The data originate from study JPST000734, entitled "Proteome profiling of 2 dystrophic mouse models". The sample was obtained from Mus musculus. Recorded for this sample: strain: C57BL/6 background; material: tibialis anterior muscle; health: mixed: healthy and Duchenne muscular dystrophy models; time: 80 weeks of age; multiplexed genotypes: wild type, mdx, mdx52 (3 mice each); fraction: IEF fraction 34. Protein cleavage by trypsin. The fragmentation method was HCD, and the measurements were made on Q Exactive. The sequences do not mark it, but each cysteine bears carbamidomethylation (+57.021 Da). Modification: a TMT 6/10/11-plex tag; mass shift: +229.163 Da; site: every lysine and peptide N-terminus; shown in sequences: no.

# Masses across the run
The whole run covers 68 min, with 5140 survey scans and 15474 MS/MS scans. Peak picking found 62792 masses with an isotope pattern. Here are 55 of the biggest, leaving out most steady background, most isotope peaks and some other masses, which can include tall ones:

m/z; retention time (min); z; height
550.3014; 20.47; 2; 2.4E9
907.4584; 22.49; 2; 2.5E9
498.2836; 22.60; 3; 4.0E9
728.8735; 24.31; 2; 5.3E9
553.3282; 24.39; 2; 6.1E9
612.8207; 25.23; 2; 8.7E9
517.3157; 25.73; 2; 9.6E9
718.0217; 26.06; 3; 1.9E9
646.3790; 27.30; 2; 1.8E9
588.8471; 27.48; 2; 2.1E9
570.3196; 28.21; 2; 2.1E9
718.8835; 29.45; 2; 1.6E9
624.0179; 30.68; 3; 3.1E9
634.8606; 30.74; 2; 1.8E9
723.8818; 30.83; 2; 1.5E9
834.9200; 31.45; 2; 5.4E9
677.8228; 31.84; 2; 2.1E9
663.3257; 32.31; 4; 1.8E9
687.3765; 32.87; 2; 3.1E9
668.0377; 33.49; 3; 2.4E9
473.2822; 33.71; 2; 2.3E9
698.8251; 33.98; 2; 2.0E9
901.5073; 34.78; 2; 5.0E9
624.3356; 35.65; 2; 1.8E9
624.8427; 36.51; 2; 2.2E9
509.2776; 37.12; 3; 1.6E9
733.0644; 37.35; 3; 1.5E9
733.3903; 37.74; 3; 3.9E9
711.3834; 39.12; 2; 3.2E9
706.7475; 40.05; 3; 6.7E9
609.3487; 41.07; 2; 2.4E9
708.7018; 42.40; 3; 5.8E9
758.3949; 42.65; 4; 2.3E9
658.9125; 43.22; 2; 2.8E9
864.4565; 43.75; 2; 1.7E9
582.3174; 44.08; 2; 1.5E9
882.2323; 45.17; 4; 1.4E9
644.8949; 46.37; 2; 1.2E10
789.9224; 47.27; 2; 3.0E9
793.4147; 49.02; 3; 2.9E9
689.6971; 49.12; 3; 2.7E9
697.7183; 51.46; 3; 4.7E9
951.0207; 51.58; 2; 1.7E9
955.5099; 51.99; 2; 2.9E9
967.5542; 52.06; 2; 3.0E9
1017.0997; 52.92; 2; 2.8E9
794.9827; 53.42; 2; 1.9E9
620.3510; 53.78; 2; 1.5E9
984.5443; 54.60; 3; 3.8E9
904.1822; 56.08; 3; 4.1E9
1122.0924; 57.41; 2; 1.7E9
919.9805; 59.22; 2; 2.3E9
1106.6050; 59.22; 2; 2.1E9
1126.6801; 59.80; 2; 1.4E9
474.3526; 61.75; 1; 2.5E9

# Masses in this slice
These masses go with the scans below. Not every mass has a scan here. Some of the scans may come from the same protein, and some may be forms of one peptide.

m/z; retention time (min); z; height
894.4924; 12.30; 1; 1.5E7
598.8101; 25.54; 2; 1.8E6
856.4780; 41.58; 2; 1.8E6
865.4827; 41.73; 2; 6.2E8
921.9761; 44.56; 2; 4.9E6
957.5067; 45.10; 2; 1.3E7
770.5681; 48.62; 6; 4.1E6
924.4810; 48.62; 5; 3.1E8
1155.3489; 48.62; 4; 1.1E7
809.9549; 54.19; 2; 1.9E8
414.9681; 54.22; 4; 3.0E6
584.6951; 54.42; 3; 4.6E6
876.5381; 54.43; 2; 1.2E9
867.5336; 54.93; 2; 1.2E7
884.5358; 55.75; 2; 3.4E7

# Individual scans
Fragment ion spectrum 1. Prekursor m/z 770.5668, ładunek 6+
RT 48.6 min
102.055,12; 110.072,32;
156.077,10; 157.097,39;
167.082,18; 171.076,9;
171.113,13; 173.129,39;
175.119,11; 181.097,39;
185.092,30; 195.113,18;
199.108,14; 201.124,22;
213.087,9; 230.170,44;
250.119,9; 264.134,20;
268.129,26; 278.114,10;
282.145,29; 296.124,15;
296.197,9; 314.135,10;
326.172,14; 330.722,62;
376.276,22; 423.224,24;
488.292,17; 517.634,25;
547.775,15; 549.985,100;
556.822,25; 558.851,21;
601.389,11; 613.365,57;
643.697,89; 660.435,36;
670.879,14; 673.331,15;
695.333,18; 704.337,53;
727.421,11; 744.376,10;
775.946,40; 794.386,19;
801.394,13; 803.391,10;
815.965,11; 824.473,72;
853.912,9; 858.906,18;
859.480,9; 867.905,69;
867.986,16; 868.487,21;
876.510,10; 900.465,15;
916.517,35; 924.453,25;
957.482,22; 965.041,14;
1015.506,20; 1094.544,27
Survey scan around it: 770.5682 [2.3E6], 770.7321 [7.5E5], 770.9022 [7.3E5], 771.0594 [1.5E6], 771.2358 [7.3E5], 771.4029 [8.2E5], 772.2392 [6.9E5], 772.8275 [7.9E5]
Peptide candidates:
#1 AENEAGVGHPSEPTEILSIEDPTSPPSPPLDLHVTDAGRK | 0.99
From: Titin (Ttn, A2ASS6)
Peak annotations: 102.06 -> immonium E | 110.07 -> immonium H | 157.10 -> internal-GV | 167.08 -> internal-PS-H2O | 171.11 -> internal-PT-CO | 173.13 -> internal-LS-CO | 181.10 -> internal-PT-H2O | 185.09 -> internal-PS | 195.11 -> internal-PP | 199.11 -> internal-PT | 201.12 -> internal-LS | 213.09 -> internal-DP | 230.17 -> tag ion | 264.13 -> internal-SPP-H2O | 282.15 -> internal-SPP | 296.12 -> internal-PSE-H2O | 314.14 -> internal-PSE | 326.17 -> internal-PLD | 330.72 -> y(4)++ | 376.28 -> y(1) | 423.22 -> internal-PPLD | 488.29 -> y(7)++ | 517.63 -> y(12)+++ | 547.78 -> b(9)++ | 549.99 -> y(13)+++ | 556.82 -> y(8)++ | 613.37 -> y(9)++ | 643.70 -> y(16)+++ | 660.44 -> y(4) | 670.88 -> y(10)++ | 673.33 -> b(4) | 695.33 -> b(12)-H2O++ | 704.34 -> b(12)++ | 727.42 -> y(11)++ | 744.38 -> b(5) | 775.95 -> y(12)++ | 794.39 -> b(14)-H2O++ | 801.39 -> b(6) | 803.39 -> b(14)++ | 815.97 -> y(13)-NH3++ | 824.47 -> y(13)++ | 858.91 -> b(15)-H2O++ | 859.48 -> y(6)-NH3 | 867.91 -> b(15)++ | 867.99 -> y(14)++ | 868.49 -> y(14)++ isotope | 876.51 -> y(6) | 900.47 -> b(7) | 916.52 -> y(15)++ | 924.45 -> b(16)++ | 957.48 -> b(8) | 965.04 -> y(16)++ | 1015.51 -> b(18)-H2O++ | 1094.54 -> b(9)

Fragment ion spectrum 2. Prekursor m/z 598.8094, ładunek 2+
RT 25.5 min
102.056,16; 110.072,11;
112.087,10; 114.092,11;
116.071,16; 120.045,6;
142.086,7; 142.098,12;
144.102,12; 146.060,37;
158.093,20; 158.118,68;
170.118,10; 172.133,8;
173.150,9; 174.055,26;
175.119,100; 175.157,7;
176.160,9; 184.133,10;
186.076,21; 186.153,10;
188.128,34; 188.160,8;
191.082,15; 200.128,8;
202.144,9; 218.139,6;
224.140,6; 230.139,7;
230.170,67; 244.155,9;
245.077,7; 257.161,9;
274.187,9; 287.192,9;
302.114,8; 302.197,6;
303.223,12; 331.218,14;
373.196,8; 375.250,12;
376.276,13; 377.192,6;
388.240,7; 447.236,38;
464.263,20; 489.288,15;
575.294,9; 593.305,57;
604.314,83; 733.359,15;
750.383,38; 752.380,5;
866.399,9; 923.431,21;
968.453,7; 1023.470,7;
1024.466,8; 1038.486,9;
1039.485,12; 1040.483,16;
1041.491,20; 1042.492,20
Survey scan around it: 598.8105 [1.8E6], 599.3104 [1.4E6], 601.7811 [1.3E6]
Peptide candidates:
#1 TGTDEW[Trp->Kynurenin]VR | 0.90
From: Titin (Ttn, A2ASS6)
Peak annotations: 102.06 -> immonium E | 112.09 -> immonium R-NH3 | 158.09 -> y(1)-NH3 | 175.12 -> y(1) | 230.17 -> tag ion | 257.16 -> y(2)-NH3 | 274.19 -> y(2) | 303.22 -> a(1) | 331.22 -> b(1) | 388.24 -> b(2) | 447.24 -> y(3)-NH3 | 464.26 -> y(3) | 489.29 -> b(3) | 575.29 -> y(4)-H2O | 593.31 -> y(4) | 604.31 -> b(4) | 733.36 -> b(5) | 866.40 -> y(7) | 923.43 -> b(6)

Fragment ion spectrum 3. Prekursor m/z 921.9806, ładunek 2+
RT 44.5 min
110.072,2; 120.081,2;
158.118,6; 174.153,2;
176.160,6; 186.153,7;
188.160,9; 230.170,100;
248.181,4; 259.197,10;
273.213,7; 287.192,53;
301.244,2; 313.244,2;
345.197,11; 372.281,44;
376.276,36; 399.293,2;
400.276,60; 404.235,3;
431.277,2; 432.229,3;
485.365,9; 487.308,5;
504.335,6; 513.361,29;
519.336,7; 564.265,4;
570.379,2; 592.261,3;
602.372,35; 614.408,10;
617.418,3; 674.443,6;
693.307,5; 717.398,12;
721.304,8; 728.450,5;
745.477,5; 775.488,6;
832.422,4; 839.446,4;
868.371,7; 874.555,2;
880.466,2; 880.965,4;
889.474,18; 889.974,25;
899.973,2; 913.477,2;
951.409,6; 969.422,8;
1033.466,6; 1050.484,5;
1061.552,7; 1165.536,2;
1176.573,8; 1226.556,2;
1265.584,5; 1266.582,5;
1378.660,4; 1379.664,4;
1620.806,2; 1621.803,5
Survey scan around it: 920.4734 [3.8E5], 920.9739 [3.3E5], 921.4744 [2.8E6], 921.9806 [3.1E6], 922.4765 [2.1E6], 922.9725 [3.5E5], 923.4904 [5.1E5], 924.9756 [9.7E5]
Peptide candidates:
#1 DSCEFTVTGLQK | 0.90
From: Titin (Ttn, A2ASS6)
Peak annotations: 120.08 -> immonium F | 230.17 -> tag ion | 345.20 -> b(1) | 376.28 -> y(1) | 404.24 -> a(2) | 432.23 -> b(2) | 487.31 -> y(2)-NH3 | 504.34 -> y(2) | 564.27 -> a(3) | 592.26 -> b(3) | 617.42 -> y(3) | 674.44 -> y(4) | 693.31 -> a(4) | 721.30 -> b(4) | 775.49 -> y(5) | 868.37 -> b(5) | 874.56 -> y(6) | 913.48 -> precursor-NH3++ | 951.41 -> b(6)-H2O | 969.42 -> b(6) | 1050.48 -> b(7)-H2O | 1226.56 -> b(9)

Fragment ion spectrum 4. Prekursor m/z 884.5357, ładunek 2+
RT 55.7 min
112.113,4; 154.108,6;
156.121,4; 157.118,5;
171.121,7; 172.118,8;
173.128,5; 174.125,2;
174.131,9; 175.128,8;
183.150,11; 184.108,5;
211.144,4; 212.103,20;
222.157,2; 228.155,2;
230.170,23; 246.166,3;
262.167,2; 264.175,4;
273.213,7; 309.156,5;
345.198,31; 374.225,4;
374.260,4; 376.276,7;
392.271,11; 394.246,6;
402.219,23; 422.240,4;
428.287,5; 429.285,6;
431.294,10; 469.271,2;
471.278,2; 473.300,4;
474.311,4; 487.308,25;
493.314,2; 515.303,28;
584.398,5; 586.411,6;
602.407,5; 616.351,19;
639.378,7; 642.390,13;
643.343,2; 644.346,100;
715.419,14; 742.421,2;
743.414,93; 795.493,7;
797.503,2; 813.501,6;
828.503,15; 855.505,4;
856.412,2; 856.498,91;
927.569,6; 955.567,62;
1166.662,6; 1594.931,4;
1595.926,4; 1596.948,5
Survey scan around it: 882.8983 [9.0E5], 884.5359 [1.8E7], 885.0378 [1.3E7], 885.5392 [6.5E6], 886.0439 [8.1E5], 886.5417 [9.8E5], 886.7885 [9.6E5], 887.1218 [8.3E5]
Peptide candidates:
#1 DGLEVIVPNP[Oxidation]IK | 0.75
From: Titin (Ttn, A2ASS6), if the peptide is right
Peak annotations: 184.11 -> internal-PN-CO | 212.10 -> internal-PN | 230.17 -> tag ion | 345.20 -> b(1) | 374.23 -> a(2) | 376.28 -> y(1) | 402.22 -> b(2) | 487.31 -> a(3) | 515.30 -> b(3) | 584.40 -> y(3)-H2O | 602.41 -> y(3) | 616.35 -> a(4) | 644.35 -> b(4) | 715.42 -> a(5) | 743.41 -> b(5) | 813.50 -> y(5) | 828.50 -> a(6) | 856.50 -> b(6) | 927.57 -> a(7) | 955.57 -> b(7) | 1166.66 -> b(9)

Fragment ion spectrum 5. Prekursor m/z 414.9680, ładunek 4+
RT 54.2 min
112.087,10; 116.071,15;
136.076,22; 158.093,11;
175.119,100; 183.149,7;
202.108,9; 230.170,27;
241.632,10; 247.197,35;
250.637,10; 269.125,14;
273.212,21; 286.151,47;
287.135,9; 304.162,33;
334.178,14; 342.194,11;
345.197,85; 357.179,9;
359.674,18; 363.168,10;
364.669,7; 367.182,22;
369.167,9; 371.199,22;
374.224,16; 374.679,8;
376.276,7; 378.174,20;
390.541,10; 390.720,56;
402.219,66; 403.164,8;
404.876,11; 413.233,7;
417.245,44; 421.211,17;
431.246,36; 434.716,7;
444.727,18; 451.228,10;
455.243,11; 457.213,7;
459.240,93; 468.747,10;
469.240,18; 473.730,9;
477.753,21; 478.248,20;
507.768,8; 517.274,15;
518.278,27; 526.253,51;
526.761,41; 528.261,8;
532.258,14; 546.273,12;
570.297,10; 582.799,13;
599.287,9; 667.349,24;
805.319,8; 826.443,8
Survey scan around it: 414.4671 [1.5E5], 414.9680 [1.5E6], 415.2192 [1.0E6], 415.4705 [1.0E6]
Peptide candidates: no reliable match

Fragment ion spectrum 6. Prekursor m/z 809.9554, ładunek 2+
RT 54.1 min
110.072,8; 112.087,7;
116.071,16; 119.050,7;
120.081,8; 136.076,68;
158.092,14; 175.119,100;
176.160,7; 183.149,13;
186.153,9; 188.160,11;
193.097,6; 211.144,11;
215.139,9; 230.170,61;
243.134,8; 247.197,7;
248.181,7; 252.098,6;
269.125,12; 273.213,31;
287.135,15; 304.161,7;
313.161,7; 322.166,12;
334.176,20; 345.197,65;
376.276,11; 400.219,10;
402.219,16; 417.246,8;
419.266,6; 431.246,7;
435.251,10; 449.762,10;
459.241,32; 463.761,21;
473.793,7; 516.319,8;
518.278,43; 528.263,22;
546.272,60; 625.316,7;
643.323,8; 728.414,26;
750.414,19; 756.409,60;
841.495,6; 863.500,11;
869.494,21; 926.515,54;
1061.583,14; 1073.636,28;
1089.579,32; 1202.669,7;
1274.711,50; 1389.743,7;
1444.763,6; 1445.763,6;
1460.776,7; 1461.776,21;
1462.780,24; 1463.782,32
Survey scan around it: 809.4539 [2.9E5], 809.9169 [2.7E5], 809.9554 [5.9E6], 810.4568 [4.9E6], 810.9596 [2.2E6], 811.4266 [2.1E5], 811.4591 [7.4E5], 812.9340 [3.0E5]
Peptide candidates:
#1 DGGSPILGYIIER | 0.99
From: Titin (Ttn, A2ASS6)
Peak annotations: 112.09 -> immonium R-NH3 | 136.08 -> immonium Y | 158.09 -> y(1)-NH3 | 175.12 -> y(1) | 183.15 -> internal-PI-CO | 211.14 -> internal-PI | 215.14 -> internal-IE-CO | 230.17 -> tag ion | 243.13 -> internal-IE | 287.14 -> y(2)-NH3 | 304.16 -> y(2) | 334.18 -> internal-LGY | 345.20 -> b(1) | 400.22 -> y(3)-NH3 | 402.22 -> b(2) | 417.25 -> y(3) | 431.25 -> a(3) | 459.24 -> b(3) | 518.28 -> a(4) | 528.26 -> b(4)-H2O | 546.27 -> b(4) | 625.32 -> b(5)-H2O | 643.32 -> b(5) | 728.41 -> a(6) | 750.41 -> y(6) | 756.41 -> b(6) | 841.50 -> a(7) | 863.50 -> y(7) | 869.49 -> b(7) | 926.52 -> b(8) | 1061.58 -> a(9) | 1073.64 -> y(9) | 1089.58 -> b(9) | 1202.67 -> b(10) | 1274.71 -> y(12)

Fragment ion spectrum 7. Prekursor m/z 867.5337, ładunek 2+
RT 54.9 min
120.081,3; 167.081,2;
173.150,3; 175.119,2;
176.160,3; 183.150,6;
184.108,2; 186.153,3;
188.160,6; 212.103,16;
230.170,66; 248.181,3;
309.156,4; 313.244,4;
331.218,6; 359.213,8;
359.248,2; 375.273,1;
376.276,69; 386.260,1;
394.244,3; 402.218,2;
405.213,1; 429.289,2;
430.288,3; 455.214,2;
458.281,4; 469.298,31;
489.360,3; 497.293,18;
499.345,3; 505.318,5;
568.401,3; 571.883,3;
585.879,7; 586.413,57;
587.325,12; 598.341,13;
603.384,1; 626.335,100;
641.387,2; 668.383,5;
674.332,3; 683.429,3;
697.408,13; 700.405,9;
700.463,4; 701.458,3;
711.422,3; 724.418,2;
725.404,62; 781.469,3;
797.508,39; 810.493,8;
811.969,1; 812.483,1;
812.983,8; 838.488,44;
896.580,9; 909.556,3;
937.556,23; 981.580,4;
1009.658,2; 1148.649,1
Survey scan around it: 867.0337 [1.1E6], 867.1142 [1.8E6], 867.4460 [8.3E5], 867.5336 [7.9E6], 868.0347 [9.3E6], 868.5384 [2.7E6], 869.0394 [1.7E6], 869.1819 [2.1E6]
Peptide candidates:
#1 D[Dehydrated]GLEVIVPNPIK | 0.85
From: Titin (Ttn, A2ASS6)
Peak annotations: 184.11 -> internal-PN-CO | 212.10 -> internal-PN | 230.17 -> tag ion | 309.16 -> internal-PNP | 359.25 -> y(1)-NH3 | 376.28 -> y(1) | 469.30 -> a(3) | 489.36 -> y(2) | 497.29 -> b(3) | 568.40 -> y(3)-H2O | 586.41 -> y(3) | 598.34 -> a(4) | 626.34 -> b(4) | 683.43 -> y(4)-NH3 | 697.41 -> a(5) | 725.40 -> b(5) | 797.51 -> y(5) | 810.49 -> a(6) | 838.49 -> b(6) | 896.58 -> y(6) | 909.56 -> a(7) | 937.56 -> b(7) | 1009.66 -> y(7) | 1148.65 -> b(9)

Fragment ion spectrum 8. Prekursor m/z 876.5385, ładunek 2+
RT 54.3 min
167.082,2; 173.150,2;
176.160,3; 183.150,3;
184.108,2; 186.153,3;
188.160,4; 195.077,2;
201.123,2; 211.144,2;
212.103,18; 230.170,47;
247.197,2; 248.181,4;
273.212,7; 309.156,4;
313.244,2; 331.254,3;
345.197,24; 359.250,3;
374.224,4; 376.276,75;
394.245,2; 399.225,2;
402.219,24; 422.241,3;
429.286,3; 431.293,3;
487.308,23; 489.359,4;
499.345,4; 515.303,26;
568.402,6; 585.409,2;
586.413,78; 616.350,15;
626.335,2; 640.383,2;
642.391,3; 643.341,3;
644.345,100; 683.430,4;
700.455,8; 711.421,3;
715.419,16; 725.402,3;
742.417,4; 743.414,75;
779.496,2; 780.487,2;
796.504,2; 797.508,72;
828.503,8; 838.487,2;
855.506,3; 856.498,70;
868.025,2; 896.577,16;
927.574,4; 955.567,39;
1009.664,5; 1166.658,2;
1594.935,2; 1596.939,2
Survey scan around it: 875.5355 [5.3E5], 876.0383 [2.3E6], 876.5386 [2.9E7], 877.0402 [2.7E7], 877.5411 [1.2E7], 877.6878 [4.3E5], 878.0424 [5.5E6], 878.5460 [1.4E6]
Against scan 7, this peptide measures about 18.01 Da heavier. Recurring here: that scan's y(1), y(2), y(3), y(5), y(6) and y(7). Shifted by that mass: that scan's b(3) to 515.30, b(4) to 644.35, b(5) to 743.41, b(6) to 856.50, b(7) to 955.57.
Peptide candidates:
#1 DGLEVIVPNPIK | 0.99
From: Titin (Ttn, A2ASS6)
Peak annotations: 183.15 -> internal-PI-CO | 184.11 -> internal-PN-CO | 211.14 -> internal-PI | 212.10 -> internal-PN | 230.17 -> tag ion | 309.16 -> internal-PNP | 345.20 -> b(1) | 359.25 -> y(1)-NH3 | 374.22 -> a(2) | 376.28 -> y(1) | 399.23 -> internal-GLEV | 402.22 -> b(2) | 422.24 -> internal-PNPI | 487.31 -> a(3) | 489.36 -> y(2) | 515.30 -> b(3) | 568.40 -> y(3)-H2O | 586.41 -> y(3) | 616.35 -> a(4) | 626.34 -> b(4)-H2O | 644.35 -> b(4) | 683.43 -> y(4)-NH3 | 700.46 -> y(4) | 715.42 -> a(5) | 725.40 -> b(5)-H2O | 743.41 -> b(5) | 780.49 -> y(5)-NH3 | 797.51 -> y(5) | 828.50 -> a(6) | 838.49 -> b(6)-H2O | 856.50 -> b(6) | 868.03 -> precursor-NH3++ | 896.58 -> y(6) | 927.57 -> a(7) | 955.57 -> b(7) | 1009.66 -> y(7) | 1166.66 -> b(9)

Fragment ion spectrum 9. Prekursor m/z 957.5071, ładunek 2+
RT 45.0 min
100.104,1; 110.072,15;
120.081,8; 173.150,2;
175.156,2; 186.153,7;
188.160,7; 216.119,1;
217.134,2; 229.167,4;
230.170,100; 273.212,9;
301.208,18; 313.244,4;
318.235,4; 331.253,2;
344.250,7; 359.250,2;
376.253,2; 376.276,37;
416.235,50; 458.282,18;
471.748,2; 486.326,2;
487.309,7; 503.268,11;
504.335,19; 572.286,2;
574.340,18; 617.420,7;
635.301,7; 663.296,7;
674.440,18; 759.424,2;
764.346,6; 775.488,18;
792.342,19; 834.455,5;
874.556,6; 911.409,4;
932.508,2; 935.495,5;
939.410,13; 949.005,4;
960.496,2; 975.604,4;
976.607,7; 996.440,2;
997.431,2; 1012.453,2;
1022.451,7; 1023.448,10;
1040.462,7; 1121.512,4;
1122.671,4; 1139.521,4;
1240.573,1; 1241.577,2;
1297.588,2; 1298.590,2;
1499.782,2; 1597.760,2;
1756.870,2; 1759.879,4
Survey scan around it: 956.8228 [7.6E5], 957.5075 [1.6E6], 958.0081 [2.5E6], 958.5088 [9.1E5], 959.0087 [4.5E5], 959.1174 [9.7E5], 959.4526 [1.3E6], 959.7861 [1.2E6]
Compared with scan 3, this peptide measures about 71.05 Da heavier. Shared peaks include that scan's y(1), y(2), y(3), y(4), y(5) and y(6). Moved by the same mass: that scan's b(4) to 792.34 (b(5) here), b(5) to 939.41 (b(6) here), b(6) to 1040.46 (b(7) here), b(9) to 1297.59 (b(10) here).
Peptide candidates:
#1 ADSCEFTVTGLQK | 0.99
From: Titin (Ttn, A2ASS6)
Peak annotations: 120.08 -> immonium F | 230.17 -> tag ion | 273.21 -> a(1) | 301.21 -> b(1) | 359.25 -> y(1)-NH3 | 376.28 -> y(1) | 416.24 -> b(2) | 486.33 -> y(2)-H2O | 487.31 -> y(2)-NH3 | 503.27 -> b(3) | 504.34 -> y(2) | 617.42 -> y(3) | 635.30 -> a(4) | 663.30 -> b(4) | 674.44 -> y(4) | 764.35 -> a(5) | 775.49 -> y(5) | 792.34 -> b(5) | 874.56 -> y(6) | 911.41 -> a(6) | 939.41 -> b(6) | 975.60 -> y(7) | 1022.45 -> b(7)-H2O | 1040.46 -> b(7) | 1121.51 -> b(8)-H2O | 1122.67 -> y(8) | 1139.52 -> b(8) | 1240.57 -> b(9) | 1241.58 -> b(9) isotope | 1297.59 -> b(10) | 1298.59 -> b(10) isotope

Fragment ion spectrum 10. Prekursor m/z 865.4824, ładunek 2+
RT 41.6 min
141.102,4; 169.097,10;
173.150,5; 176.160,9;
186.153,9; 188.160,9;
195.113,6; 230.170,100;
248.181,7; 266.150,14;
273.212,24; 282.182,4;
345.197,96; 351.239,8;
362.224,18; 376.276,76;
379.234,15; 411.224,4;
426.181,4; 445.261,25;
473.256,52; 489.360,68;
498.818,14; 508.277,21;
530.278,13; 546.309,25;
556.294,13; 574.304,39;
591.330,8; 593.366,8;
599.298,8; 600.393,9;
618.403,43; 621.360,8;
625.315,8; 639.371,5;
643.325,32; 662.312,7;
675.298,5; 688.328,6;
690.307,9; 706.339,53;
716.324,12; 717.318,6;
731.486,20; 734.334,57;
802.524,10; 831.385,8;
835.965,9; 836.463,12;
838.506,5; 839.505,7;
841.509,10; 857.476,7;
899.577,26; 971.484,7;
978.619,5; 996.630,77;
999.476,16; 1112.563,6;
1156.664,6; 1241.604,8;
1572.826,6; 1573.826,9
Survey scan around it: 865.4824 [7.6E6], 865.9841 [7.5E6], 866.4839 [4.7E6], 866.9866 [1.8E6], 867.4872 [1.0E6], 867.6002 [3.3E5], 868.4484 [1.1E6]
Peptide candidates:
#1 DQTCPPAIELK | 0.99
From: Titin (Ttn, A2ASS6)
Peak annotations: 141.10 -> internal-PA-CO | 169.10 -> internal-PA | 195.11 -> internal-PP | 230.17 -> tag ion | 266.15 -> internal-PPA | 282.18 -> internal-PAI | 345.20 -> b(1) | 376.28 -> y(1) | 379.23 -> internal-PPAI | 411.22 -> internal-PAIE | 426.18 -> internal-CPPA | 445.26 -> a(2) | 473.26 -> b(2) | 489.36 -> y(2) | 498.82 -> y(7)++ | 508.28 -> internal-PPAIE | 546.31 -> a(3) | 556.29 -> b(3)-H2O | 574.30 -> b(3) | 600.39 -> y(3)-H2O | 618.40 -> y(3) | 621.36 -> internal-PPAIEL | 706.34 -> a(4) | 716.32 -> b(4)-H2O | 731.49 -> y(4) | 734.33 -> b(4) | 802.52 -> y(5) | 831.39 -> b(5) | 899.58 -> y(6) | 971.48 -> a(7) | 978.62 -> y(7)-H2O | 996.63 -> y(7) | 999.48 -> b(7) | 1112.56 -> b(8) | 1156.66 -> y(8) | 1241.60 -> b(9)

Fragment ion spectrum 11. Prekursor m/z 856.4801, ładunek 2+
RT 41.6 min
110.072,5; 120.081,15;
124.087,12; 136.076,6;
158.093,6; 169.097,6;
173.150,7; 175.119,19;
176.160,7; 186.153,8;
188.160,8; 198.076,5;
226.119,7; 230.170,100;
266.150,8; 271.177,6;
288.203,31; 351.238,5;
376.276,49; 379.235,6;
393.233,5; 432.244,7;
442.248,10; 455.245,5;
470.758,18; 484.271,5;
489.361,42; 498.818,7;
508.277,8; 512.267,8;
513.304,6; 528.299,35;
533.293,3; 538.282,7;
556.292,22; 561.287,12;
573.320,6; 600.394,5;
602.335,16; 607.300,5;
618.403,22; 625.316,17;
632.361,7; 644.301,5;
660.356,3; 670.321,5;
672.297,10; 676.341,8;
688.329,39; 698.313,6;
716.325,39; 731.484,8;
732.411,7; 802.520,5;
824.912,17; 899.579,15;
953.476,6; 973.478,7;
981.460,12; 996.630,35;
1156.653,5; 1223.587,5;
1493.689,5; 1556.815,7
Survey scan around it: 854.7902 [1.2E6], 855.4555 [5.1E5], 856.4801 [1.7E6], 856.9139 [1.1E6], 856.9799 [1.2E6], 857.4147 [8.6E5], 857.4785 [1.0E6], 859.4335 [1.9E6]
Compared with scan 10, this peptide measures about 18.00 Da lighter. Recurring here: that scan's y(2), y(3), y(4), y(5), y(6), y(7), y(7)++ and y(8). Moved by the same mass: scan 10's b(2) to 455.25, b(3) to 556.29, b(4) to 716.33, b(7) to 981.46, b(9) to 1223.59.
Peptide candidates:
#1 D[Dehydrated]QTCPPAIELK | 0.85
From: Titin (Ttn, A2ASS6)
Peak annotations: 230.17 -> tag ion | 266.15 -> internal-PPA | 376.28 -> y(1) | 379.24 -> internal-PPAI | 455.25 -> b(2) | 489.36 -> y(2) | 498.82 -> y(7)++ | 508.28 -> internal-PPAIE | 528.30 -> a(3) | 538.28 -> b(3)-H2O | 556.29 -> b(3) | 600.39 -> y(3)-H2O | 618.40 -> y(3) | 688.33 -> a(4) | 698.31 -> b(4)-H2O | 716.33 -> b(4) | 731.48 -> y(4) | 802.52 -> y(5) | 899.58 -> y(6) | 953.48 -> a(7) | 981.46 -> b(7) | 996.63 -> y(7) | 1156.65 -> y(8) | 1223.59 -> b(9)

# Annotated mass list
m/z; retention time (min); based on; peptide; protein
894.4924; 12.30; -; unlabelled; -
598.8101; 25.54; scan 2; TGTDEW[Trp->Kynurenin]VR; Ttn
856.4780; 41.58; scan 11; D[Dehydrated]QTCPPAIELK; Ttn
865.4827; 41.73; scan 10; DQTCPPAIELK; Ttn
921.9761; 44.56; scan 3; DSCEFTVTGLQK; Ttn
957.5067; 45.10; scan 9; ADSCEFTVTGLQK; Ttn
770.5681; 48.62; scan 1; AENEAGVGHPSEPTEILSIEDPTSPPSPPLDLHVTDAGRK; Ttn
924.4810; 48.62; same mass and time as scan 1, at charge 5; AENEAGVGHPSEPTEILSIEDPTSPPSPPLDLHVTDAGRK; Ttn
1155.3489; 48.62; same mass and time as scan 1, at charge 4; AENEAGVGHPSEPTEILSIEDPTSPPSPPLDLHVTDAGRK; Ttn
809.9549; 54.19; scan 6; DGGSPILGYIIER; Ttn
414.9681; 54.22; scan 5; unlabelled; -
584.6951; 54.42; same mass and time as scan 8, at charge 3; DGLEVIVPNPIK; Ttn
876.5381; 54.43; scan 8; DGLEVIVPNPIK; Ttn
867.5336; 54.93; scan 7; D[Dehydrated]GLEVIVPNPIK; Ttn
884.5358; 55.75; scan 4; DGLEVIVPNP[Oxidation]IK (uncertain); Ttn, if the peptide is right

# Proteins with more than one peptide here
- Scans 1, 2, 3, 6, 7, 8, 9, 10 and 11: 7 peptides of Titin (Ttn, A2ASS6). These scans cover residues 14932-14944, 15107-15119, 15191-15202, 15814-15821, 16049-16088 and 17902-17912 of its 35213 residues. Scan 4 may belong here too.